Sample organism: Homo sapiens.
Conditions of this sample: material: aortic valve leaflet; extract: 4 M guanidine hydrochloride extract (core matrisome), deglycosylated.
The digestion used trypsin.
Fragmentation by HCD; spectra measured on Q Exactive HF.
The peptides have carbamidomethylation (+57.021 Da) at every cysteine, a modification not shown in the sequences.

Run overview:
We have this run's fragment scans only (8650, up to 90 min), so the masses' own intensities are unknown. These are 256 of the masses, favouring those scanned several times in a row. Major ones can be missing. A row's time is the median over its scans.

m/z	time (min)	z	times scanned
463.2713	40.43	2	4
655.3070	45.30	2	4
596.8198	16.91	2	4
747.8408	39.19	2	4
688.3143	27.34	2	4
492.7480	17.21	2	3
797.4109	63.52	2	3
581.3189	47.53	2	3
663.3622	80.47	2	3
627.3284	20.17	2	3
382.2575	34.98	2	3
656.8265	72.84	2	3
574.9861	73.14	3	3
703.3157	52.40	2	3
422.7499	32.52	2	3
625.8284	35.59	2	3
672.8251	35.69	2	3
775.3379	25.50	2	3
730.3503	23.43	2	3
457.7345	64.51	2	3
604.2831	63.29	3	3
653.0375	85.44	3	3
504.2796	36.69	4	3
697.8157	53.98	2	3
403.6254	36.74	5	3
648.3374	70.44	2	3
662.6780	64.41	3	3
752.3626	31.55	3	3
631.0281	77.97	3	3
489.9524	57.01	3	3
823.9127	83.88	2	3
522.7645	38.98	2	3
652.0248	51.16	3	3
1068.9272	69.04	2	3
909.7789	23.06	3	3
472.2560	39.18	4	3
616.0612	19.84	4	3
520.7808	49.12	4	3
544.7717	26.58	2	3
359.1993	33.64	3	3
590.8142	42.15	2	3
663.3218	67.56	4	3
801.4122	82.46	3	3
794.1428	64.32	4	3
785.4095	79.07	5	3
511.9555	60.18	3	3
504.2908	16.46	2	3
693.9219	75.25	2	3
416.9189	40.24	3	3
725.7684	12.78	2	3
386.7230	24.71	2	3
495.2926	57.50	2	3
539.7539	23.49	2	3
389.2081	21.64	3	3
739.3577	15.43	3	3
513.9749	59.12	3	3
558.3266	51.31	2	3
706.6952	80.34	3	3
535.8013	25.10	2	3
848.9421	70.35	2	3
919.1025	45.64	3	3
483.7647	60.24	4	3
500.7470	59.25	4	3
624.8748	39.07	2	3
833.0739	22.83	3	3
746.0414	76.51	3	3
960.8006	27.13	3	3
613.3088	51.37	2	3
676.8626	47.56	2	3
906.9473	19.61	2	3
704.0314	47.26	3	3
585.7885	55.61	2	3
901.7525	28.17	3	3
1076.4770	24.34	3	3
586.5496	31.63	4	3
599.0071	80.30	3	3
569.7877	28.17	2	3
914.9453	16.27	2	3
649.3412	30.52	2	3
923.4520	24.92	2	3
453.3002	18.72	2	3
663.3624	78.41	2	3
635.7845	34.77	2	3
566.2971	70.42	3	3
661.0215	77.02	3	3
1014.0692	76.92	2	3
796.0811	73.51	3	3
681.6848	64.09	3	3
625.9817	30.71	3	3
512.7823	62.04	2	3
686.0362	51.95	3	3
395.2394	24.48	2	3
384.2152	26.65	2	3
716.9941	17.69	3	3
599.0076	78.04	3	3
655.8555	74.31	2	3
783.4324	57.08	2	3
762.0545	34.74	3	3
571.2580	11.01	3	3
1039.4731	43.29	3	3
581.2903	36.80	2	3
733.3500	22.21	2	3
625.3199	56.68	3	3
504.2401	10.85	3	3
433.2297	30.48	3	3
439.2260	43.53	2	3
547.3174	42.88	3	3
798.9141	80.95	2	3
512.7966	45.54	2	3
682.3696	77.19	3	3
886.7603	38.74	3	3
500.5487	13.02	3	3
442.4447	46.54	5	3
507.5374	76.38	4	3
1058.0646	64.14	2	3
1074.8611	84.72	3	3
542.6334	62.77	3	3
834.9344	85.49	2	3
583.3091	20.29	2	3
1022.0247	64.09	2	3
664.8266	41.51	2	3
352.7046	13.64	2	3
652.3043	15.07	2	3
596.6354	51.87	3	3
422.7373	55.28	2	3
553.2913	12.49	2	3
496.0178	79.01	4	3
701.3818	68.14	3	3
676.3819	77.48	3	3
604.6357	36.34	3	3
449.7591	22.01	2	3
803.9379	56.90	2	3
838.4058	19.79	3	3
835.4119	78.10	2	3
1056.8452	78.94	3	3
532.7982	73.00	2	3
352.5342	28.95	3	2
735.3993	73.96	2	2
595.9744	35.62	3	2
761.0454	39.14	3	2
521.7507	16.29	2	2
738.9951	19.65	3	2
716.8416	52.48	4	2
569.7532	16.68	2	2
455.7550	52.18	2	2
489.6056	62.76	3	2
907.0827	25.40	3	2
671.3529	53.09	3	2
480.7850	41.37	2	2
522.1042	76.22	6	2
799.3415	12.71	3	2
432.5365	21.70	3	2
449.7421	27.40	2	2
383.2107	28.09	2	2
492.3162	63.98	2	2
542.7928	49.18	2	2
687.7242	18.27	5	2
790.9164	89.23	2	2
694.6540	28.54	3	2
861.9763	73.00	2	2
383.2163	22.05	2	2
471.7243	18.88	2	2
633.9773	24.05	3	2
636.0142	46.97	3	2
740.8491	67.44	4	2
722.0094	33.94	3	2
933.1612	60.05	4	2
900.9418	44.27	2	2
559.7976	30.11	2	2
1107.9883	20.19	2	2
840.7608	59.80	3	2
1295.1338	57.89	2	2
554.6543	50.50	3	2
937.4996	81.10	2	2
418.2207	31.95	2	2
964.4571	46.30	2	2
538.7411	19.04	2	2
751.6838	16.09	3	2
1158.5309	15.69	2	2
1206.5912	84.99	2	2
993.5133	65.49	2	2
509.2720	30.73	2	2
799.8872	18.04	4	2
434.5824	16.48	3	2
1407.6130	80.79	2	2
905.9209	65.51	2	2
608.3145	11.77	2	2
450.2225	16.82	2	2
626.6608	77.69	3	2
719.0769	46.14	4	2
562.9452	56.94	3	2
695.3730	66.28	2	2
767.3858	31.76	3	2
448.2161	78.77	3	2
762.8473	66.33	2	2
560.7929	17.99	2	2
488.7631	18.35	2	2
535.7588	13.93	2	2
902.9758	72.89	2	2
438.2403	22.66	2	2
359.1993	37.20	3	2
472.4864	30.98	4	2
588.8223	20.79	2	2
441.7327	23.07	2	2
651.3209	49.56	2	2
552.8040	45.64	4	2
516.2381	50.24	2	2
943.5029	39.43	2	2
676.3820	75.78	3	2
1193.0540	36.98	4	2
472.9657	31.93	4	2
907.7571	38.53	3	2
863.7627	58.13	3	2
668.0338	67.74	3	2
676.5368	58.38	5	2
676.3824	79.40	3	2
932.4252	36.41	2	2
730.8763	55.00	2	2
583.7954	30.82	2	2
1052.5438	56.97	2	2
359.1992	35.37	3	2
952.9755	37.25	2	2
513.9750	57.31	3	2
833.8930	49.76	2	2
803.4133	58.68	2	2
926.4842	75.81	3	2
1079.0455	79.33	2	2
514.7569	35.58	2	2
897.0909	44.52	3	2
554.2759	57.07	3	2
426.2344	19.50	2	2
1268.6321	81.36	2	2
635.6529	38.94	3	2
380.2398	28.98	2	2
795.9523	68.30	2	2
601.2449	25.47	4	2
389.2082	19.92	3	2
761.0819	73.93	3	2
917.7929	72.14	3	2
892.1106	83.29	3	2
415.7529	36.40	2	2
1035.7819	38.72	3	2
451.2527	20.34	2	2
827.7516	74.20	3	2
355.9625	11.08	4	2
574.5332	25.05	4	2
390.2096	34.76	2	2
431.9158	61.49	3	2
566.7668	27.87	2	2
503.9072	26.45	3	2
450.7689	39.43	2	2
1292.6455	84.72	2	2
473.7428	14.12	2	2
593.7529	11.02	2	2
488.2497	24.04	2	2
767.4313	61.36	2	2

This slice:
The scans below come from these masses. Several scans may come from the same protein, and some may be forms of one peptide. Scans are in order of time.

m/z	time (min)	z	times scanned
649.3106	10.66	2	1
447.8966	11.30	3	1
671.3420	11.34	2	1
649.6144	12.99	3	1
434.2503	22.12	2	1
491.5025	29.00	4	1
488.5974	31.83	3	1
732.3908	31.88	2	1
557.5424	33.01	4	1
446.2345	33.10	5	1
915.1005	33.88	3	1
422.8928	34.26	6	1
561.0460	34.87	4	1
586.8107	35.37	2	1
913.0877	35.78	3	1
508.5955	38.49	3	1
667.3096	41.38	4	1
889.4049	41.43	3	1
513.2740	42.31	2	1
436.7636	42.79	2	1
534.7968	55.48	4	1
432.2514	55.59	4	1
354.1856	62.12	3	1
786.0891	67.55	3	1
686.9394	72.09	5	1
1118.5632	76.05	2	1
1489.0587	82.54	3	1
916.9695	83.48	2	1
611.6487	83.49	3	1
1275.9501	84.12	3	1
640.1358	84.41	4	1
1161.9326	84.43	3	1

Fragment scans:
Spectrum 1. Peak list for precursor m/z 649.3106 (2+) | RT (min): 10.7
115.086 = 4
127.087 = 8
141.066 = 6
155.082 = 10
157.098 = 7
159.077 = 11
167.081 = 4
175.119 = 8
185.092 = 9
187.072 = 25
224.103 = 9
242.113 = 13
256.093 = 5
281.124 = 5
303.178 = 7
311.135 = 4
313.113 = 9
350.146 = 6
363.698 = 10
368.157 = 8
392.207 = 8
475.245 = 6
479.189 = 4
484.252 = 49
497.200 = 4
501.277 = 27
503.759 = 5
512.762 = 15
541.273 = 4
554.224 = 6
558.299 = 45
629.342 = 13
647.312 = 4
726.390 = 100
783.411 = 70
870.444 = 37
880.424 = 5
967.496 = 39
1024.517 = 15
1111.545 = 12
Matched peaks:
175.119  y1
303.178  y3
501.277  y5
558.299  y6
629.342  y7
726.390  y8
363.698  y8++
783.411  y9
392.207  y9++
870.444  y10
967.496  y11
484.252  y11++
1024.517  y12
512.762  y12++
1111.545  y13
187.072  b2
541.273  y6-NH3
475.245  y11-H2O++
503.759  y12-H2O++
256.093  b3-H2O
313.113  b4-H2O
497.200  b6-H2O
554.224  b7-H2O
159.077  a2
127.087  internal-GP-CO
155.082  internal-GP
157.098  internal-PS-CO
167.081  internal-PS-H2O
185.092  internal-PS
224.103  internal-SGP-H2O
242.113  internal-SGP
Likeliest peptide: GESGPSGPAGPTGAR
Probability correct: 0.99
Protein: Collagen alpha-1(I) chain (COL1A1, P02452)

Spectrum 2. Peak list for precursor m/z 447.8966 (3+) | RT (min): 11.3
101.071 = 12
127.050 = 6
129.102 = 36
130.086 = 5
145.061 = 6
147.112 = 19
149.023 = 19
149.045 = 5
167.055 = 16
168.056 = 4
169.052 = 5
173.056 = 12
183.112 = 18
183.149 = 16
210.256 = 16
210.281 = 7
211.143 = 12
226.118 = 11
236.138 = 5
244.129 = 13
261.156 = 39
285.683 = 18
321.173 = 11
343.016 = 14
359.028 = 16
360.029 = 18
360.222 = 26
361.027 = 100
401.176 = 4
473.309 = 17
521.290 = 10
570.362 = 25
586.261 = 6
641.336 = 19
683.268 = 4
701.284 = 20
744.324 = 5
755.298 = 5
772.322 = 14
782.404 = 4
Matched peaks:
147.112  y1
261.156  y2
360.222  y3
473.309  y4
570.362  y5
285.683  y5++
521.290  y9++
173.056  b2
586.261  b5
701.284  b6
772.322  b7
129.102  y1-H2O
130.086  y1-NH3
244.129  y2-NH3
683.268  b6-H2O
755.298  b7-NH3
145.061  a2
744.324  a7
401.176  internal-ERD
101.071  imm Q
Likeliest peptide: DGQERDAPIVNK
Probability correct: 0.99
Protein: Fibronectin (FN1, P02751)

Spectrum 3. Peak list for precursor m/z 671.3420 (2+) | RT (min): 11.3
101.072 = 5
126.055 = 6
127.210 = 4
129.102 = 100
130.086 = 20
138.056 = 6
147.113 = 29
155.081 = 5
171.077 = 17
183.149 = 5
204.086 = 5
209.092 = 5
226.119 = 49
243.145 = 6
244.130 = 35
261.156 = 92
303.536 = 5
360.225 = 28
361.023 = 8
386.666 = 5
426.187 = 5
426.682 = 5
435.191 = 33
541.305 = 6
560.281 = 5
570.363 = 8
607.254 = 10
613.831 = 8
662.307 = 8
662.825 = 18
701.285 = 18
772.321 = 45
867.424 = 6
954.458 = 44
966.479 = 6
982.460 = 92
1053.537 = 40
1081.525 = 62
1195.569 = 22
Same neutral mass as scan 2, at another charge and at about the same time. Shared peaks include that scan's b6, b7, y1, y2, y3 and y5.
Matched peaks:
147.113  y1
261.156  y2
360.225  y3
570.363  y5
613.831  y11++
701.285  b6
772.321  b7
386.666  b7++
435.191  b8++
982.460  b9
1081.525  b10
1195.569  b11
129.102  y1-H2O
130.086  y1-NH3
243.145  y2-H2O
244.130  y2-NH3
426.187  b8-H2O++
426.682  b8-NH3++
1053.537  a10
662.825  precursor-NH3++
101.072  imm Q
Likeliest peptide: DGQERDAPIVNK
Probability correct: 0.99
Protein: Fibronectin (FN1, P02751)

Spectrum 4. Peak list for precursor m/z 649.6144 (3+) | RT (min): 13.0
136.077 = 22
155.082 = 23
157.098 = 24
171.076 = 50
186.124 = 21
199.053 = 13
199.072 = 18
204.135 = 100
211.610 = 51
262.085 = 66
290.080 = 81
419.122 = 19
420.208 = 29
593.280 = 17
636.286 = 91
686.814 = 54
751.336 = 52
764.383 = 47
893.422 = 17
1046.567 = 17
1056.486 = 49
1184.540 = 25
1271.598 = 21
Matched peaks:
204.135  y2
420.208  y4
636.286  y6
764.383  y7
893.422  y8
1056.486  y9
1184.540  y11
686.814  y13++
751.336  y14++
157.098  b2
186.124  y2-H2O
262.085  internal-CE-CO
290.080  internal-CE
419.122  internal-CEE
136.077  imm Y
Likeliest peptide: GVCEETSGAYEKTDTDGK
Probability correct: 0.99
Protein: Protein AMBP (AMBP, P02760)

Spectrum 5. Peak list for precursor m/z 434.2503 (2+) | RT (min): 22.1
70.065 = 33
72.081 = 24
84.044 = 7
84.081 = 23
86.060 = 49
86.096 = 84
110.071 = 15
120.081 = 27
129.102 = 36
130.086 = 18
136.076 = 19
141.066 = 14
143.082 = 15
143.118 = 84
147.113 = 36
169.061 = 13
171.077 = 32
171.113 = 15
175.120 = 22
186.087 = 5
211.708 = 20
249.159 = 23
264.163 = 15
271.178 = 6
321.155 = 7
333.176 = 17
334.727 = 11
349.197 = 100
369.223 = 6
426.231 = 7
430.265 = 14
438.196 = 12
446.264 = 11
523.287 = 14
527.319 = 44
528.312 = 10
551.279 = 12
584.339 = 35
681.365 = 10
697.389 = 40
Matched peaks:
147.113  y1
333.176  y3
697.389  y7
349.197  y7++
171.113  b2
129.102  y1-H2O
130.086  y1-NH3
143.118  a2
551.279  internal-PGLPGE
70.065  imm P
84.044  imm E-H2O
84.081  imm K-NH3
86.096  imm L/I
Likeliest peptide: GLPGLPGEK
Probability correct: 0.90
Protein: Collagen alpha-3(V) chain (COL5A3, P25940) (or a close relative)

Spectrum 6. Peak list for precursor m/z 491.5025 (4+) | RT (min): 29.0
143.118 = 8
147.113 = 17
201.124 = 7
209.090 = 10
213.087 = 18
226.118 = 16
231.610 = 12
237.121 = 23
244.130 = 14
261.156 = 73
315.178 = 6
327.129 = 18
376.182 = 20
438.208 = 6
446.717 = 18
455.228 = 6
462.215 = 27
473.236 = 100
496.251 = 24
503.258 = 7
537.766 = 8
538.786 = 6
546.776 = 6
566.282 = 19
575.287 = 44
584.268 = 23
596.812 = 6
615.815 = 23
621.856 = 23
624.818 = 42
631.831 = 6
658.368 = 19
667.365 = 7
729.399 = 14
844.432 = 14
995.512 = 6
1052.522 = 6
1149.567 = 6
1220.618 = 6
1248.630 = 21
Matched peaks:
147.113  y1
261.156  y2
376.182  y3
473.236  y4
237.121  y4++
496.251  b9++
1248.630  b12
624.818  b12++
244.130  y2-NH3
455.228  y4-H2O
584.268  y5-H2O
615.815  b12-H2O++
201.124  internal-VT
213.087  internal-PD
327.129  internal-PDN
Likeliest peptide: VPGHEDRVTISGLEPDNK
Probability correct: 0.90
Protein: Tenascin-X (TNXB, P22105)

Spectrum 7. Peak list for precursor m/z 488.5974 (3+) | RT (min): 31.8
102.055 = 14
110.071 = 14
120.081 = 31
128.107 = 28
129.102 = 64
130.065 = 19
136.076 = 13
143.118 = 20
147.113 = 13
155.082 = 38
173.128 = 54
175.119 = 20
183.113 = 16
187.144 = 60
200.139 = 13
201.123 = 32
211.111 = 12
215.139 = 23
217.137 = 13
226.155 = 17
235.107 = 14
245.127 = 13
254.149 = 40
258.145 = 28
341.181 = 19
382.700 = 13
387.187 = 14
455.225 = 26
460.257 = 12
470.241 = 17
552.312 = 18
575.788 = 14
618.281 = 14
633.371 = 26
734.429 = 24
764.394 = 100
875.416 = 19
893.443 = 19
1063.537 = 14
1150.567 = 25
Matched peaks:
147.113  y1
552.312  y4
764.394  y6
382.700  y6++
893.443  y7
1063.537  y9
1150.567  y10
575.788  y10++
201.123  b2
129.102  y1-H2O
875.416  y7-H2O
183.113  b2-H2O
173.128  a2
258.145  internal-ISG
387.187  internal-SGLE
455.225  internal-PDNK
102.055  imm E
136.076  imm Y
Likeliest peptide: VTISGLEPDNKYK
Probability correct: 0.99
Protein: Tenascin-X (TNXB, P22105)

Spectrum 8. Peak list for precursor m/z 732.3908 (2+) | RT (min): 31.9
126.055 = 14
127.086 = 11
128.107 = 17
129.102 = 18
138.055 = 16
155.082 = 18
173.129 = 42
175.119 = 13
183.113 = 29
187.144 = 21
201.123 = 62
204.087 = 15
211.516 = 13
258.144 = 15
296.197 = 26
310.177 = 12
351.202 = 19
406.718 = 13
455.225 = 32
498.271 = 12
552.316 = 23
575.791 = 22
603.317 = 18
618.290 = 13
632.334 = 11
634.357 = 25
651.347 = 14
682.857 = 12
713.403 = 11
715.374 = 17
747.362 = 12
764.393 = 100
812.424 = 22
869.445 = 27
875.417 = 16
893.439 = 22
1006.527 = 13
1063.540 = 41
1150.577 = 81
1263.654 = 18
The same neutral mass as scan 7, in a different charge state and at about the same time. The peaks in common include that scan's b2, y4, y6, y7, y9, y10 and y10++.
Matched peaks:
310.177  y2
552.316  y4
764.393  y6
893.439  y7
1006.527  y8
1063.540  y9
1150.577  y10
575.791  y10++
1263.654  y11
632.334  y11++
682.857  y12++
201.123  b2
129.102  y1-H2O
747.362  y6-NH3
875.417  y7-H2O
183.113  b2-H2O
296.197  b3-H2O
173.129  a2
258.144  internal-ISG
455.225  internal-PDNK
618.290  internal-PDNKY
Likeliest peptide: VTISGLEPDNKYK
Probability correct: 0.99
Protein: Tenascin-X (TNXB, P22105)

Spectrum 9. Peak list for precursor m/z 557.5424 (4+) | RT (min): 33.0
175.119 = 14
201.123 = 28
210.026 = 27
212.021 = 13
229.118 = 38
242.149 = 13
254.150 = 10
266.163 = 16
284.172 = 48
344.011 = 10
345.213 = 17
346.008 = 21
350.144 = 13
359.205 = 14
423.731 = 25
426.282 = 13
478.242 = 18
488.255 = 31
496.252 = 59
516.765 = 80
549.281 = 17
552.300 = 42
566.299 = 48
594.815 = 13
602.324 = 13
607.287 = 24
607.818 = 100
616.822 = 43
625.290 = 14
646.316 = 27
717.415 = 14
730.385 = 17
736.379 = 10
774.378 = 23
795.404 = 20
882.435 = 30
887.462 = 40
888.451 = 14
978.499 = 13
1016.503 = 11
Matched peaks:
284.172  y2
496.252  y4
625.290  y5
795.404  y7
882.435  y8
426.282  b4
717.415  b7
423.731  b8++
488.255  b9++
516.765  b10++
566.299  b11++
616.822  b12++
266.163  y2-H2O
478.242  y4-H2O
607.287  y5-H2O
607.818  b12-H2O++
736.379  b15-H2O++
201.123  internal-VT
254.150  internal-VPG
350.144  internal-PDH
Likeliest peptide: AVRVPGHEEGVTISGLEPDHK
Probability correct: 0.99
Protein: Tenascin-X (TNXB, P22105)
Likely also present: VELQELNDR/2 at m/z 558.29, with y1 175.119, b2 229.118, y5 646.316, y6 774.378, y7 887.462, y8 1016.503

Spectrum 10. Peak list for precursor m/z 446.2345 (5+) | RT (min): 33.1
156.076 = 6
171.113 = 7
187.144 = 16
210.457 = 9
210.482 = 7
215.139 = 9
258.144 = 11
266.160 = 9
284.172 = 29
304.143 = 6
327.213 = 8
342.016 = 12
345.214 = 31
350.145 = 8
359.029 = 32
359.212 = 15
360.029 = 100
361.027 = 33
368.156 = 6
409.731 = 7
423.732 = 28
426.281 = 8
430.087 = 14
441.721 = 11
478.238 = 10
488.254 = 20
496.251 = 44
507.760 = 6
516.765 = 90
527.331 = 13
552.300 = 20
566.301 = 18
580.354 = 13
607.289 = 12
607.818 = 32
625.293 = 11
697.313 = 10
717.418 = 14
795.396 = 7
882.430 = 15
The same neutral mass as scan 9, in a different charge state and at about the same time. Shared peaks include scan 9's b9++, b10++, b11++, y2, y4, y5, y7 and y8.
Matched peaks:
284.172  y2
496.251  y4
625.293  y5
795.396  y7
882.430  y8
441.721  y8++
171.113  b2
327.213  b3
426.281  b4
580.354  b6
717.418  b7
359.212  b7++
423.732  b8++
488.254  b9++
516.765  b10++
566.301  b11++
266.160  y2-H2O
478.238  y4-H2O
607.289  y5-H2O
304.143  y5-H2O++
507.760  b10-H2O++
607.818  b12-H2O++
187.144  internal-TI-CO
215.139  internal-TI
258.144  internal-GVT
350.145  internal-PDH
Likeliest peptide: AVRVPGHEEGVTISGLEPDHK
Probability correct: 0.99
Protein: Tenascin-X (TNXB, P22105)

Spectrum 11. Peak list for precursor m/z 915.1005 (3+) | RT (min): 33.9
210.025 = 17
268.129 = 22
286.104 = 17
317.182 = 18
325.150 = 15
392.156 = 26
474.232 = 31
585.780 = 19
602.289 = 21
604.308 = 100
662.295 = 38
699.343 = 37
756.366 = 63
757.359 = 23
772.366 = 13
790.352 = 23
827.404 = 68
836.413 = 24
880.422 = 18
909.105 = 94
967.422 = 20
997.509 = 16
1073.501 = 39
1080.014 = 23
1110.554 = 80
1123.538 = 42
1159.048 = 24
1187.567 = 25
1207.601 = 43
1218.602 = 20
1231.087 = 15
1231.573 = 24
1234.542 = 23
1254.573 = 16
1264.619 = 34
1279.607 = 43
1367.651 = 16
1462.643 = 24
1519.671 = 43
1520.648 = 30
Matched peaks:
602.289  y6
699.343  y7
756.366  y8
827.404  y9
997.509  y11
1110.554  y12
1207.601  y13
604.308  y13++
1264.619  y14
880.422  y19++
1080.014  y23++
1123.538  y24++
1159.048  y25++
1187.567  y26++
1231.087  y27++
1279.607  y28++
967.422  b11-NH3
1234.542  b14-NH3
1462.643  b16-NH3
1519.671  b17-NH3
909.105  precursor-H2O+++
268.129  internal-GPP[Oxidation]
325.150  internal-GPP[Oxidation]G
Likeliest peptide: QGPSGASGERGPP[Oxidation]GPMGPP[Oxidation]GLAGPPGESGR
Probability correct: 0.80
Close rivals: QGPSGASGERGP[Oxidation]PGPMGPP[Oxidation]GLAGPPGESGR (confidence 0.05)
Protein: Collagen alpha-1(I) chain (COL1A1, P02452)

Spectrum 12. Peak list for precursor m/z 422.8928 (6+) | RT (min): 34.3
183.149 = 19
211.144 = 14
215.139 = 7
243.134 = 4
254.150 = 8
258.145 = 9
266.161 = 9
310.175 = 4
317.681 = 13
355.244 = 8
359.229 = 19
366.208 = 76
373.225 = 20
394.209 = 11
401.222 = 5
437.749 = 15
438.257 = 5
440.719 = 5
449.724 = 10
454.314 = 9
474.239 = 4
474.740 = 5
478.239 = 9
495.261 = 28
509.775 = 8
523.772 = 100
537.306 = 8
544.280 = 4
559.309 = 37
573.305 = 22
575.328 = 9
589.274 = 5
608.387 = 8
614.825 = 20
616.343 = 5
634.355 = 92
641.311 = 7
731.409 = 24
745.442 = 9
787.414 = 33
Matched peaks:
310.175  y2
575.328  y4
787.414  y6
394.209  y6++
355.244  b3
454.314  b4
608.387  b6
745.442  b7
373.225  b7++
437.749  b8++
495.261  b9++
523.772  b10++
573.305  b11++
449.724  y7-H2O++
614.825  b12-H2O++
215.139  internal-TI
243.134  internal-LE
254.150  internal-VPG
258.145  internal-GVT
266.161  internal-HK
478.239  internal-PDHK
Likeliest peptide: VVRVPGHEDGVTISGLEPDHKYK
Probability correct: 0.99
Protein: Tenascin-X (TNXB, P22105)

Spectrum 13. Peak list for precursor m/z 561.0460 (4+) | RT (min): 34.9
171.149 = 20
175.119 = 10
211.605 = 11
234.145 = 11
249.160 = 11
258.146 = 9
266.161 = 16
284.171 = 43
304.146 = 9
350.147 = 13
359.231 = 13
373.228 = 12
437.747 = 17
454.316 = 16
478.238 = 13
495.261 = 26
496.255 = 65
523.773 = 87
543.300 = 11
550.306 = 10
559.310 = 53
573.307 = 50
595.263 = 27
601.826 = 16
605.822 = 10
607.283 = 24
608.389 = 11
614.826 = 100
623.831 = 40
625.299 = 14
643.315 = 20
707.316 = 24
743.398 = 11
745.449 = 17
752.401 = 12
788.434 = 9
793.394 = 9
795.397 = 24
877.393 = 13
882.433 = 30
Against scan 12, the neutral mass is about 291.16 Da lighter. Recurring here: scan 12's b4, b6, b7, b7++, b8++, b9++, b10++ and b11++. Moved by the same mass: scan 12's y4 to 284.171 (y2 here), y6 to 496.255 (y4 here).
Matched peaks:
284.171  y2
496.255  y4
625.299  y5
795.397  y7
882.433  y8
454.316  b4
608.389  b6
745.449  b7
373.228  b7++
437.747  b8++
495.261  b9++
523.773  b10++
573.307  b11++
623.831  b12++
752.401  b15++
266.161  y2-H2O
478.238  y4-H2O
607.283  y5-H2O
304.146  y5-H2O++
614.826  b12-H2O++
743.398  b15-H2O++
171.149  a2
258.146  internal-GVT
350.147  internal-PDH
Likeliest peptide: VVRVPGHEDGVTISGLEPDHK
Probability correct: 0.99
Protein: Tenascin-X (TNXB, P22105)

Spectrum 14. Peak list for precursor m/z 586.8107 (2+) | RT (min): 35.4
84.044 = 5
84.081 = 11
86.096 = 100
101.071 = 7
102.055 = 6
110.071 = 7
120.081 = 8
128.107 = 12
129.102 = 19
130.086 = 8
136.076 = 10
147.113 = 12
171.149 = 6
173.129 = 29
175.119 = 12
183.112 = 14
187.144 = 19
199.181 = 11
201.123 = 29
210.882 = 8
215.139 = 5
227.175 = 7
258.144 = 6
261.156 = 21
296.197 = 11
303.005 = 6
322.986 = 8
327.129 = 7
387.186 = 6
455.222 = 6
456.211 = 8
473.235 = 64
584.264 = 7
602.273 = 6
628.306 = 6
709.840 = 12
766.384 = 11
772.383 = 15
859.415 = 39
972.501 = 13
Relative to scan 8, the neutral mass is about 291.16 Da lighter. The peaks in common include scan 8's b2. Moved by the same mass: that scan's y4 to 261.156 (y2 here), y6 to 473.235 (y4 here), y7 to 602.273 (y5 here), y9 to 772.383 (y7 here), y10 to 859.415 (y8 here).
Matched peaks:
147.113  y1
261.156  y2
473.235  y4
602.273  y5
772.383  y7
859.415  y8
972.501  y9
201.123  b2
129.102  y1-H2O
130.086  y1-NH3
455.222  y4-H2O
456.211  y4-NH3
584.264  y5-H2O
183.112  b2-H2O
296.197  b3-H2O
173.129  a2
187.144  internal-TI-CO
215.139  internal-TI
258.144  internal-ISG
327.129  internal-PDN
387.186  internal-SGLE
84.044  imm E-H2O
84.081  imm K-NH3
86.096  imm L/I
102.055  imm E
Likeliest peptide: VTISGLEPDNK
Probability correct: 0.99
Protein: Tenascin-X (TNXB, P22105)

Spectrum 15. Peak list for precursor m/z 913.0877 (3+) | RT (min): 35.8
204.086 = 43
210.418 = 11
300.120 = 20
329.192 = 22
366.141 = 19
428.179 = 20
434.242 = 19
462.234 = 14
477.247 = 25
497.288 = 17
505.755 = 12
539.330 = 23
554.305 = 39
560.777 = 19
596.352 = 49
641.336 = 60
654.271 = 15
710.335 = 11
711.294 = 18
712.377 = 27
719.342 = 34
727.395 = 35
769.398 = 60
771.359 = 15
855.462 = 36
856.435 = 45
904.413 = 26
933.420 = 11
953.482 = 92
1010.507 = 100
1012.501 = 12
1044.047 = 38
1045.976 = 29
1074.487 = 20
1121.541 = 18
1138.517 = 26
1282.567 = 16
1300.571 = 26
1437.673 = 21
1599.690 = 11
Matched peaks: nothing assigned
Likeliest peptide: no confident match

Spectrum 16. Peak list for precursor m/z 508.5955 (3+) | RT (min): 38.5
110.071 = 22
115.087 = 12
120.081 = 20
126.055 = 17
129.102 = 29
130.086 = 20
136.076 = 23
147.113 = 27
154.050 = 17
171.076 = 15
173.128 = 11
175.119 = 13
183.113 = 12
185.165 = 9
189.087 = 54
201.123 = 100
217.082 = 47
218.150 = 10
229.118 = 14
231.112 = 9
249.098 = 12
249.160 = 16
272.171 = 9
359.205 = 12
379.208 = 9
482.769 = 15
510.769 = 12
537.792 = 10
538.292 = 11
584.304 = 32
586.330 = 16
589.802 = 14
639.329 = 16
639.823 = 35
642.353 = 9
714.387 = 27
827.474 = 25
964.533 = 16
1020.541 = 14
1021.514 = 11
Matched peaks:
147.113  y1
218.150  y2
1020.541  y9
510.769  y9++
584.304  y10++
229.118  b2
129.102  y1-H2O
130.086  y1-NH3
639.329  y11-H2O++
639.823  y11-NH3++
201.123  a2
120.081  imm F
Likeliest peptide: DLQFSEIRETSAK
Probability correct: 0.90
Protein: Tenascin-X (TNXB, P22105) (or a close relative)

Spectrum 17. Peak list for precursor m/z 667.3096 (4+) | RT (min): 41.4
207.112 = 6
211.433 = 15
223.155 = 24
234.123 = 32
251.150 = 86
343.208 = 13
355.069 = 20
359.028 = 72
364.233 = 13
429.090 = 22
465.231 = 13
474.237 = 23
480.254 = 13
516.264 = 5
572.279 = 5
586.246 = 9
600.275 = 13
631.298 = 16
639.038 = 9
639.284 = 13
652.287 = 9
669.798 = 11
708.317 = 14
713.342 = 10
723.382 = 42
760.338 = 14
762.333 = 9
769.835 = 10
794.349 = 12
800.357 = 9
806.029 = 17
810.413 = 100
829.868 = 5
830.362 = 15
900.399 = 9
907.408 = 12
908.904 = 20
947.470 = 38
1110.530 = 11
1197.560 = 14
Matched peaks:
480.254  y4
723.382  y7
810.413  y8
947.470  y9
474.237  y9++
1110.530  y10
1197.560  y11
708.317  y13++
794.349  y15++
829.868  y16++
908.904  y18++
806.029  y23+++
639.038  y24++++
251.150  b2
364.233  b3
669.798  b13++
465.231  y9-H2O++
900.399  y18-NH3++
769.835  b15-H2O++
223.155  a2
639.284  y24++++ 13C
Likeliest peptide: LHLEGYHGTAGDSMSYHSGSVFSAR
Probability correct: 0.99
Protein: Tenascin-X (TNXB, P22105)

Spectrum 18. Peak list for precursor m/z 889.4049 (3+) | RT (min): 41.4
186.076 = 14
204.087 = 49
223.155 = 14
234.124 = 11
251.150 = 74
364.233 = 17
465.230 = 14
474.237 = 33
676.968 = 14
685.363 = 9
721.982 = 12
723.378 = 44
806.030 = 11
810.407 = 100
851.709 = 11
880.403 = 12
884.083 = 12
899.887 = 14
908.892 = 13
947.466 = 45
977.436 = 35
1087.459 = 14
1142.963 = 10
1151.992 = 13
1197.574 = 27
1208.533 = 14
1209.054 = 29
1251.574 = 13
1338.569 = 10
The same neutral mass as scan 17, at another charge and at about the same time. Recurring here: scan 17's b2, b3, y7, y8, y9, y9++, y11 and y18++.
Matched peaks:
723.378  y7
810.407  y8
947.466  y9
474.237  y9++
1197.574  y11
908.892  y18++
977.436  y19++
1087.459  y21++
1151.992  y22++
1208.533  y23++
851.709  y24+++
251.150  b2
364.233  b3
1251.574  b12
465.230  y9-H2O++
899.887  y18-H2O++
223.155  a2
Likeliest peptide: LHLEGYHGTAGDSMSYHSGSVFSAR
Probability correct: 0.90
Protein: Tenascin-X (TNXB, P22105)

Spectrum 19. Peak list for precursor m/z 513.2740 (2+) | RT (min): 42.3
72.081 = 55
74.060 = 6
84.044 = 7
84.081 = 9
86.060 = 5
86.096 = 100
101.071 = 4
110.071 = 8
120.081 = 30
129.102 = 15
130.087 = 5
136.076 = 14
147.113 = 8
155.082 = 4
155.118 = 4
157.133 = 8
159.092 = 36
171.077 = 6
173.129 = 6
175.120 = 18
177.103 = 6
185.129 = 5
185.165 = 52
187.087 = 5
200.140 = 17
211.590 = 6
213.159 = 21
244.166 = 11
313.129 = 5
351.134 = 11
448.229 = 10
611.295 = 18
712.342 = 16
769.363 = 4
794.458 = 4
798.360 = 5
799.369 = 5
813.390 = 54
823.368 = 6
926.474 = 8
Matched peaks:
175.120  y1
448.229  y3
611.295  y4
712.342  y5
813.390  y6
926.474  y7
213.159  b2
185.165  a2
72.081  imm V
74.060  imm T
86.096  imm L/I
136.076  imm Y
159.092  imm W
Likeliest peptide: VLTTYSWR
Probability correct: 0.99
Protein: Matrix metalloproteinase-23 (MMP23B, O75900)

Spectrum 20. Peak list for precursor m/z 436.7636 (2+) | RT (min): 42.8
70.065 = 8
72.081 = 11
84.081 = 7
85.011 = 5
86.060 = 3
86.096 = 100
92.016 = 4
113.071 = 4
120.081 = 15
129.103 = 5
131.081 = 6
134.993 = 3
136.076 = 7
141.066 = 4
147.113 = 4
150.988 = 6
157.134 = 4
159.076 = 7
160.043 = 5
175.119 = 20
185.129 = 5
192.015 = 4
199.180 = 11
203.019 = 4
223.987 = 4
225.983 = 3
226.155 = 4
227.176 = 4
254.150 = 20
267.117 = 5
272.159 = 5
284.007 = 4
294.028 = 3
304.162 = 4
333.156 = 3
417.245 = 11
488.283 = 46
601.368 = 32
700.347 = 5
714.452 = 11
Matched peaks:
175.119  y1
304.162  y2
417.245  y3
488.283  y4
601.368  y5
714.452  y6
159.076  b2
272.159  b3
141.066  b2-H2O
254.150  b3-H2O
131.081  a2
157.134  internal-LA-CO
185.129  internal-LA
199.180  internal-LL-CO
227.176  internal-LL
86.096  imm L/I
Likeliest peptide: GTLLALER
Probability correct: 0.99
Protein: Thrombospondin-1 (THBS1, P07996)

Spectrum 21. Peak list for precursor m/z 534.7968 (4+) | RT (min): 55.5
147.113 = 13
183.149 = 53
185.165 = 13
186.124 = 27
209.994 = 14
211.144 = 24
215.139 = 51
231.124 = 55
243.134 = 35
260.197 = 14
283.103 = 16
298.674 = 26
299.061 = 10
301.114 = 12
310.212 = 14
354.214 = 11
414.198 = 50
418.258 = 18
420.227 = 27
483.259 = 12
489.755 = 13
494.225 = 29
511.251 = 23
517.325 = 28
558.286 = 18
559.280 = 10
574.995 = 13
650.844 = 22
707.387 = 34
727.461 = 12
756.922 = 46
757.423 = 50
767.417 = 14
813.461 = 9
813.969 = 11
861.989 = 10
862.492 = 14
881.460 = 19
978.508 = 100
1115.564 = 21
Matched peaks:
147.113  y1
260.197  y2
420.227  y3
767.417  y6
881.460  y7
978.508  y8
489.755  y8++
1115.564  y9
558.286  y9++
650.844  y11++
707.387  y12++
756.922  y13++
813.461  y14++
861.989  y15++
574.995  y15+++
243.134  b2
414.198  b4
511.251  b5
494.225  b5-NH3
215.139  a2
483.259  a5
183.149  internal-PI-CO
186.124  internal-GK
211.144  internal-PI
283.103  internal-EGN-H2O
301.114  internal-EGN
310.212  internal-PIV
757.423  y13++ 13C
813.969  y14++ 13C
862.492  y15++ 13C
Likeliest peptide: LEGNPIVLGKHPNSFICLK
Probability correct: 0.99
Protein: Mimecan (OGN, P20774)

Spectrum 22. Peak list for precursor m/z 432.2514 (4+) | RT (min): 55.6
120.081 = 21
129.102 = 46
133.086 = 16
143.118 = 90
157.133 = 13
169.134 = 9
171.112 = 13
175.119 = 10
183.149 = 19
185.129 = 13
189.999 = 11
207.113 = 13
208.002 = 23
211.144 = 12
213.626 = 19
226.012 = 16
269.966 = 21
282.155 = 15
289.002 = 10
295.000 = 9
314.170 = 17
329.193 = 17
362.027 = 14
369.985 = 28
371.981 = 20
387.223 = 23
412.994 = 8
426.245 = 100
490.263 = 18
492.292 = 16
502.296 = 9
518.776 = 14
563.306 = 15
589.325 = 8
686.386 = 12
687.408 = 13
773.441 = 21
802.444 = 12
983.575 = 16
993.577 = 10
Matched peaks:
175.119  y1
329.193  y3
426.245  y4
213.626  y4++
563.306  y5
282.155  y5++
773.441  y7
387.223  y7++
983.575  y9
492.292  y9++
686.386  y12++
171.112  b2
143.118  a2
157.133  internal-LA-CO
183.149  internal-PL-CO
185.129  internal-LA
211.144  internal-PL
314.170  internal-LAE
Likeliest peptide: GILAEMKPLPLHPPGR
Probability correct: 0.99
Protein: Carbohydrate sulfotransferase 14 (CHST14, Q8NCH0)

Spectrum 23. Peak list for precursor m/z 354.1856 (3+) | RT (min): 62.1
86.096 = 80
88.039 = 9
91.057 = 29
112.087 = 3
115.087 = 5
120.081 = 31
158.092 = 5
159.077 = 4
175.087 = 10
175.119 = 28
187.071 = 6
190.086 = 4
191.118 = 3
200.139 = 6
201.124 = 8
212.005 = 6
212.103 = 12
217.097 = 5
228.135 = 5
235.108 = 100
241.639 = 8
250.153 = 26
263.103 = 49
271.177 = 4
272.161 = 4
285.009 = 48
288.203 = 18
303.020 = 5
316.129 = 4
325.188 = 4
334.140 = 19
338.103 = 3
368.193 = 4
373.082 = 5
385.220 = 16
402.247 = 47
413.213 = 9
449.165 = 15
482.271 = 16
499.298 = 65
Matched peaks:
175.119  y1
288.203  y2
402.247  y3
499.298  y4
250.153  y4++
263.103  b2
334.140  b3
449.165  b4
158.092  y1-NH3
271.177  y2-NH3
385.220  y3-NH3
482.271  y4-NH3
241.639  y4-NH3++
316.129  b3-H2O
88.039  a1
235.108  a2
159.077  internal-AD-CO
187.071  internal-AD
200.139  internal-NL-CO
212.103  internal-PN
228.135  internal-NL
325.188  internal-IPN
86.096  imm L/I
112.087  imm R-NH3
120.081  imm F
Likeliest peptide: DFADIPNLR
Probability correct: 0.99
Protein: Mimecan (OGN, P20774)

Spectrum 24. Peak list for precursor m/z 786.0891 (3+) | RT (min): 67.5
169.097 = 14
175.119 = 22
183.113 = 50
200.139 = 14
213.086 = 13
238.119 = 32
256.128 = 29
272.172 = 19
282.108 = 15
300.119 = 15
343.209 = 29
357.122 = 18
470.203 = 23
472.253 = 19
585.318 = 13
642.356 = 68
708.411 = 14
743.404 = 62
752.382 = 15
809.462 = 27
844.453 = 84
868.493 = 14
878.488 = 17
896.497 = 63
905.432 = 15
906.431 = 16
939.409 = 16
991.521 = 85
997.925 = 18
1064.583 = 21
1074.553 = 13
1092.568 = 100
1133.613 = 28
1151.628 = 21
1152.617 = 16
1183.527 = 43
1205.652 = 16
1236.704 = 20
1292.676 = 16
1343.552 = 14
Matched peaks:
175.119  y1
272.172  y2
343.209  y3
472.253  y4
642.356  y6
743.404  y7
844.453  y8
991.521  y9
1092.568  y10
1205.652  y11
1292.676  y12
708.411  b7
809.462  b8
896.497  b9
1064.583  b11
1074.553  y10-H2O
878.488  b9-H2O
1133.613  b12-H2O
868.493  a9
169.097  internal-PA
238.119  internal-SPA-H2O
256.128  internal-SPA
Likeliest peptide: GLRGPNLTSPASITFTTGLEAPR
Probability correct: 0.99
Protein: Tenascin-X (TNXB, P22105)

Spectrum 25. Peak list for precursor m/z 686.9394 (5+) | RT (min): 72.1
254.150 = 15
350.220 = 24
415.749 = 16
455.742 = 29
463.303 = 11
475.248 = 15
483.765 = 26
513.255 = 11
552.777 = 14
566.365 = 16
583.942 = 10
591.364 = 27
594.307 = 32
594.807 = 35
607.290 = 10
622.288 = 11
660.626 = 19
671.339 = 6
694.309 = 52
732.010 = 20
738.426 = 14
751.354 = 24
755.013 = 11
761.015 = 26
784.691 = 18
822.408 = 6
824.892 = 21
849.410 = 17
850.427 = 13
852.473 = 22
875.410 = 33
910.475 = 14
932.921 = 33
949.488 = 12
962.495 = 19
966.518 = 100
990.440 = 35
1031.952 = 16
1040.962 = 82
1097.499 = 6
Matched peaks:
910.475  y7
455.742  y7++
513.255  y8++
350.220  b3
463.303  b4
591.364  b5
738.426  b6
852.473  b7
966.518  b8
483.765  b8++
949.488  b8-NH3
475.248  b8-NH3++
Likeliest peptide: VIHLQFNNIASITDDTFCKANDTSYIRDR selected as M+3
Probability correct: 0.45
Close rivals: VIHLQFNNIASITDDTFCKAN[Deamidated]DTSYIRDR selected as M+2 (confidence 0.40)
Protein: Mimecan (OGN, P20774)

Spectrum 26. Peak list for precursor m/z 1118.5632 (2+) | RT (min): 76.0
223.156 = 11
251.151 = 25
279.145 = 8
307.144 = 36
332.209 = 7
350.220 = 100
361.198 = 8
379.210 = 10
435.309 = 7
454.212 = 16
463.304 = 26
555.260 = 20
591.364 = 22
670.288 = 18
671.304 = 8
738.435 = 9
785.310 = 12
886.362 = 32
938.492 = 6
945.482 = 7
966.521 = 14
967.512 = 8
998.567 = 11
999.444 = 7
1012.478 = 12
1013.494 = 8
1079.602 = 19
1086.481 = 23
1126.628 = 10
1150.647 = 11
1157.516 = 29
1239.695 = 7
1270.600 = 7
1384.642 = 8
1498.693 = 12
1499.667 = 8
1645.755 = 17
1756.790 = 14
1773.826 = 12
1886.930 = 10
Matched peaks:
307.144  y2
454.212  y3
555.260  y4
670.288  y5
785.310  y6
886.362  y7
999.444  y8
1086.481  y9
1157.516  y10
1270.600  y11
1384.642  y12
1498.693  y13
1645.755  y14
1773.826  y15
1012.478  y17++
350.220  b3
463.304  b4
591.364  b5
738.435  b6
966.521  b8
1079.602  b9
1150.647  b10
1756.790  y15-NH3
332.209  b3-H2O
435.309  a4
223.156  internal-IH-CO
251.151  internal-IH
379.210  internal-HLQ
Likeliest peptide: VIHLQFNNIASITDDTFCK
Probability correct: 0.90
Protein: Mimecan (OGN, P20774)

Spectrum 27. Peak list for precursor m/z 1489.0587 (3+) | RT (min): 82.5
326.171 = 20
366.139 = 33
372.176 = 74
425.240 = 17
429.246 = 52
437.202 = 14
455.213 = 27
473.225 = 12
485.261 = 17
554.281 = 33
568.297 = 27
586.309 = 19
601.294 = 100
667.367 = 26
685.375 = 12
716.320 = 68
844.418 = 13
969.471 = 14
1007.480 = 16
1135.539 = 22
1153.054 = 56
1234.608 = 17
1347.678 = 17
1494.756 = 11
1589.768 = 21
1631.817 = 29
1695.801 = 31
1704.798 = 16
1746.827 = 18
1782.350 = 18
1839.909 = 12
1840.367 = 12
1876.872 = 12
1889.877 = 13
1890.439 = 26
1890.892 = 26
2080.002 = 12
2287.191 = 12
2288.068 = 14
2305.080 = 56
Matched peaks:
429.246  y4
601.294  y6
716.320  y7
844.418  y8
1007.480  y9
1135.539  y10
1234.608  y11
1347.678  y12
1494.756  y13
1631.817  y14
1746.827  y15
2305.080  y20
1153.054  y20++
1589.768  y28++
1695.801  y30++
1889.877  y34++
372.176  b3
485.261  b4
586.309  b5
685.375  b6
1876.872  y16-NH3
2288.068  y20-NH3
568.297  b5-H2O
667.367  b6-H2O
326.171  internal-VPE
473.225  internal-EELT
Likeliest peptide: LEELTVTDATPDSLSLSWTVPEGQFDHFLVQYKN[Deamidated]GDGQPK selected as M+2
Probability correct: 0.90
Protein: Tenascin-X (TNXB, P22105)

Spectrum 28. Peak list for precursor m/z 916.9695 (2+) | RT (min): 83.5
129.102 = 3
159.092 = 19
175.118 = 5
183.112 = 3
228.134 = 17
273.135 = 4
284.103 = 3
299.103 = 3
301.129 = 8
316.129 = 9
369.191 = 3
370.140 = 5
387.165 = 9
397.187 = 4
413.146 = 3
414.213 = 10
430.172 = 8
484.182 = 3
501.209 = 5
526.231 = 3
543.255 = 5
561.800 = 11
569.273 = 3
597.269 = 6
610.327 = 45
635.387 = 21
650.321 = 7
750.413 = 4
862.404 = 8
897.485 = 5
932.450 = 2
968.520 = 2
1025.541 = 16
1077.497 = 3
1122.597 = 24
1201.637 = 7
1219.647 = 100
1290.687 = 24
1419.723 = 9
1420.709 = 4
Matched peaks:
175.118  y1
635.387  y5
750.413  y6
897.485  y7
968.520  y8
1025.541  y9
1122.597  y10
561.800  y10++
1219.647  y11
610.327  y11++
1290.687  y12
1419.723  y13
228.134  b2
414.213  b3
543.255  b4
1201.637  y11-H2O
397.187  b3-NH3
526.231  b4-NH3
597.269  b5-NH3
273.135  internal-NW-CO
301.129  internal-NW
316.129  internal-WE
387.165  internal-WEA
430.172  internal-NWE
501.209  internal-NWEA
159.092  imm W
Likeliest peptide: LNWEAPPGAFDSFLLR
Probability correct: 0.99
Protein: Tenascin-X (TNXB, P22105) (or a close relative)

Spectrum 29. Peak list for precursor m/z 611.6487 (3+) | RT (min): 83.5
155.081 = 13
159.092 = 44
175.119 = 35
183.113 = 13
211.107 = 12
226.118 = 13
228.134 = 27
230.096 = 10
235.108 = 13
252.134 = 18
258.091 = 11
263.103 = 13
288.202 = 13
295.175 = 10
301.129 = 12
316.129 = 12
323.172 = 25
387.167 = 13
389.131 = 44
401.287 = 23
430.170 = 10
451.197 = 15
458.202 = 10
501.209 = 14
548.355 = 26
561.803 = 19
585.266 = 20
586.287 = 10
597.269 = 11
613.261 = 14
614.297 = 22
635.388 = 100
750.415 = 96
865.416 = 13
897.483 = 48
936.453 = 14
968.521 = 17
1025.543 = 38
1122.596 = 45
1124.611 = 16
The same neutral mass as scan 28, at another charge and at about the same time. Recurring here: that scan's y1, y5, y6, y7, y8, y9, y10 and y10++.
Matched peaks:
175.119  y1
288.202  y2
401.287  y3
548.355  y4
635.388  y5
750.415  y6
897.483  y7
968.521  y8
1025.543  y9
1122.596  y10
561.803  y10++
228.134  b2
614.297  b5
865.416  b8
936.453  b9
211.107  b2-NH3
597.269  b5-NH3
155.081  internal-PG
226.118  internal-PGA
235.108  internal-SF
252.134  internal-PPG
263.103  internal-FD
301.129  internal-NW
316.129  internal-WE
323.172  internal-APPG
387.167  internal-WEA
430.170  internal-NWE
501.209  internal-NWEA
585.266  internal-PPGAFD
159.092  imm W
Likeliest peptide: LNWEAPPGAFDSFLLR
Probability correct: 0.99
Protein: Tenascin-X (TNXB, P22105) (or a close relative)

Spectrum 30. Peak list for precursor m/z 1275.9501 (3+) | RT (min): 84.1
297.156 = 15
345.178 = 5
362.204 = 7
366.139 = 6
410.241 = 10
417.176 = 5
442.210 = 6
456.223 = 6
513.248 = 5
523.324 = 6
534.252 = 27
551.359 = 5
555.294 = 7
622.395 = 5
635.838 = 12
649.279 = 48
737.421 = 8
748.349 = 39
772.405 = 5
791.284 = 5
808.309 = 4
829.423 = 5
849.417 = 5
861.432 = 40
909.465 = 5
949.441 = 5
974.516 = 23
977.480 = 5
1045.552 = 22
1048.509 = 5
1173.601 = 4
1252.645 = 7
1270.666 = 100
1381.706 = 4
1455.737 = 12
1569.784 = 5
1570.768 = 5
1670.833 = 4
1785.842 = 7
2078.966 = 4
Matched peaks:
362.204  y3
534.252  y5
649.279  y6
748.349  y7
861.432  y8
974.516  y9
1045.552  y10
1173.601  y11
1270.666  y12
635.838  y12++
1455.737  y14
1569.784  y15
1670.833  y16
772.405  b7
829.423  b8
345.178  y3-NH3
1252.645  y12-H2O
1381.706  y13-NH3
949.441  y18-NH3++
456.223  b4-H2O
555.294  b5-H2O
297.156  internal-PQA
410.241  internal-PQAL
417.176  internal-GPFD
523.324  internal-PQALL
622.395  internal-PQALLV
Likeliest peptide: LSWSVAQGPFDSFVVQYEDTNGQPQALLVDGDQSK
Probability correct: 0.90
Protein: Tenascin-X (TNXB, P22105) (or a close relative)

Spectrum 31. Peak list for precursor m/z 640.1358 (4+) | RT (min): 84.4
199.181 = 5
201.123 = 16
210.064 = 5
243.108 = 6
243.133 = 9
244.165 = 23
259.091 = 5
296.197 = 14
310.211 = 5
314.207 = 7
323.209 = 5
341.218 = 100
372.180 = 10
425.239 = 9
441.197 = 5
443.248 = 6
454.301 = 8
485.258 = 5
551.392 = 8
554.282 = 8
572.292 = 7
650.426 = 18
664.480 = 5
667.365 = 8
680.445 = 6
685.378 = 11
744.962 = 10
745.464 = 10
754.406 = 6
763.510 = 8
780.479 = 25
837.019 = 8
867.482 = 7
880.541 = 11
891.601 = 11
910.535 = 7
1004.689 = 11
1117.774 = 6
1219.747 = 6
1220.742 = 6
Matched peaks:
244.165  y2
341.218  y3
454.301  y4
650.426  y6
763.510  y7
891.601  y8
1004.689  y9
1117.774  y10
680.445  y12++
744.962  y13++
780.479  y14++
837.019  y15++
880.541  y16++
201.123  b2
314.207  b3
685.378  b6
323.209  y3-H2O
296.197  b3-H2O
667.365  b6-H2O
867.482  b8-H2O
243.108  internal-NQ
243.133  internal-LE
259.091  internal-EE
310.211  internal-LPV
443.248  internal-SLLE
485.258  internal-LLEE
745.464  y13++ 13C
Likeliest peptide: LSLLEELSLAENQLLKLPVLPPK
Probability correct: 0.99
Protein: Mimecan (OGN, P20774)

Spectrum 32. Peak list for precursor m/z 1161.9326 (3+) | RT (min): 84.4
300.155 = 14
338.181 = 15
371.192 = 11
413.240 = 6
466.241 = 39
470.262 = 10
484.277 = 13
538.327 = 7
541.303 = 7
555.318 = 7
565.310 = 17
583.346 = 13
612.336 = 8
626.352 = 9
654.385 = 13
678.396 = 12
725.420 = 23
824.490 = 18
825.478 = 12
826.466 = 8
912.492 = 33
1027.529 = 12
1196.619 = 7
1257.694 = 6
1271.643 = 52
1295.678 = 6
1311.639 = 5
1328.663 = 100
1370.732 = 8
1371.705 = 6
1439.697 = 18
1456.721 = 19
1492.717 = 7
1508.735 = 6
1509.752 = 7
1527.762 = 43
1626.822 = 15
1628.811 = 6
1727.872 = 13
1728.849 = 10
Matched peaks:
338.181  y2
466.241  y3
565.310  y4
678.396  y5
912.492  y7
1027.529  y8
1271.643  y10
1328.663  y11
1456.721  y12
1527.762  y13
1626.822  y14
1727.872  y15
300.155  b3
413.240  b4
484.277  b5
583.346  b6
654.385  b7
725.420  b8
824.490  b9
1370.732  b15
1311.639  y11-NH3
1439.697  y12-NH3
1509.752  y13-H2O
1196.619  b13-H2O
1295.678  b14-H2O
371.192  internal-GELA
Likeliest peptide: LGELAVAAVTSDSVGLSWTVAQGPFDSFLVQYR
Probability correct: 0.99
Protein: Tenascin-X (TNXB, P22105)

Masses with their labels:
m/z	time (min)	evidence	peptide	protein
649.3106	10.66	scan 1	GESGPSGPAGPTGAR	COL1A1
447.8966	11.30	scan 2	DGQERDAPIVNK	FN1
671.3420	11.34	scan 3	DGQERDAPIVNK	FN1
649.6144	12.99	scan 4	GVCEETSGAYEKTDTDGK	AMBP
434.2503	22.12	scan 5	GLPGLPGEK	COL5A3 (or a close relative)
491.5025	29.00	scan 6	VPGHEDRVTISGLEPDNK	TNXB
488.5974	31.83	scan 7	VTISGLEPDNKYK	TNXB
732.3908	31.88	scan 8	VTISGLEPDNKYK	TNXB
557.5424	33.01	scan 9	AVRVPGHEEGVTISGLEPDHK	TNXB
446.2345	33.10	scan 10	AVRVPGHEEGVTISGLEPDHK	TNXB
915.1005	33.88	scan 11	QGPSGASGERGPP[Oxidation]GPMGPP[Oxidation]GLAGPPGESGR (site uncertain)	COL1A1
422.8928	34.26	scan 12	VVRVPGHEDGVTISGLEPDHKYK	TNXB
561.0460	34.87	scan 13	VVRVPGHEDGVTISGLEPDHK	TNXB
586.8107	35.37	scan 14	VTISGLEPDNK	TNXB
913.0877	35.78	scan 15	not assigned	-
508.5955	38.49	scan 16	DLQFSEIRETSAK	TNXB (or a close relative)
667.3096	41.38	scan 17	LHLEGYHGTAGDSMSYHSGSVFSAR	TNXB
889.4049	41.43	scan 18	LHLEGYHGTAGDSMSYHSGSVFSAR	TNXB
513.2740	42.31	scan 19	VLTTYSWR	MMP23B
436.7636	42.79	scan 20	GTLLALER	THBS1
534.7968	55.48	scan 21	LEGNPIVLGKHPNSFICLK	OGN
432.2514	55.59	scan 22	GILAEMKPLPLHPPGR	CHST14
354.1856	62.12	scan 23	DFADIPNLR	OGN
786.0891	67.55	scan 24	GLRGPNLTSPASITFTTGLEAPR	TNXB
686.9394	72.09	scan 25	VIHLQFNNIASITDDTFCKANDTSYIRDR selected as M+3 (uncertain)	OGN
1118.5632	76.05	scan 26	VIHLQFNNIASITDDTFCK	OGN
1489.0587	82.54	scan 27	LEELTVTDATPDSLSLSWTVPEGQFDHFLVQYKN[Deamidated]GDGQPK selected as M+2	TNXB
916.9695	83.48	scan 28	LNWEAPPGAFDSFLLR	TNXB (or a close relative)
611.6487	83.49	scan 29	LNWEAPPGAFDSFLLR	TNXB (or a close relative)
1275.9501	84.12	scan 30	LSWSVAQGPFDSFVVQYEDTNGQPQALLVDGDQSK	TNXB (or a close relative)
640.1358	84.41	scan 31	LSLLEELSLAENQLLKLPVLPPK	OGN
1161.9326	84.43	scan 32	LGELAVAAVTSDSVGLSWTVAQGPFDSFLVQYR	TNXB

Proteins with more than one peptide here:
- Scans 1 and 11: 2 peptides of Collagen alpha-1(I) chain (COL1A1, P02452). These scans cover residues 782-796 and 985-1014 of its 1464 residues.
- Scans 6, 7, 8, 9, 10, 12, 13, 14, 16, 17, 18, 24, 27, 28, 29, 30 and 32: 13 peptides of Tenascin-X (TNXB, P22105). These scans cover residues 2030-2050, 2306-2345, 2349-2368, 2887-2909, 3265-3297, 3574-3608, 3673-3688, 3761-3773, 3915-3937 and 4147-4171 of its 4244 residues. 3 of the peptides could also come from a close relative.
- Scans 21, 23, 25, 26 and 31: 5 peptides of Mimecan (OGN, P20774). These scans cover residues 138-146, 166-188, 238-266 and 272-290 of its 298 residues.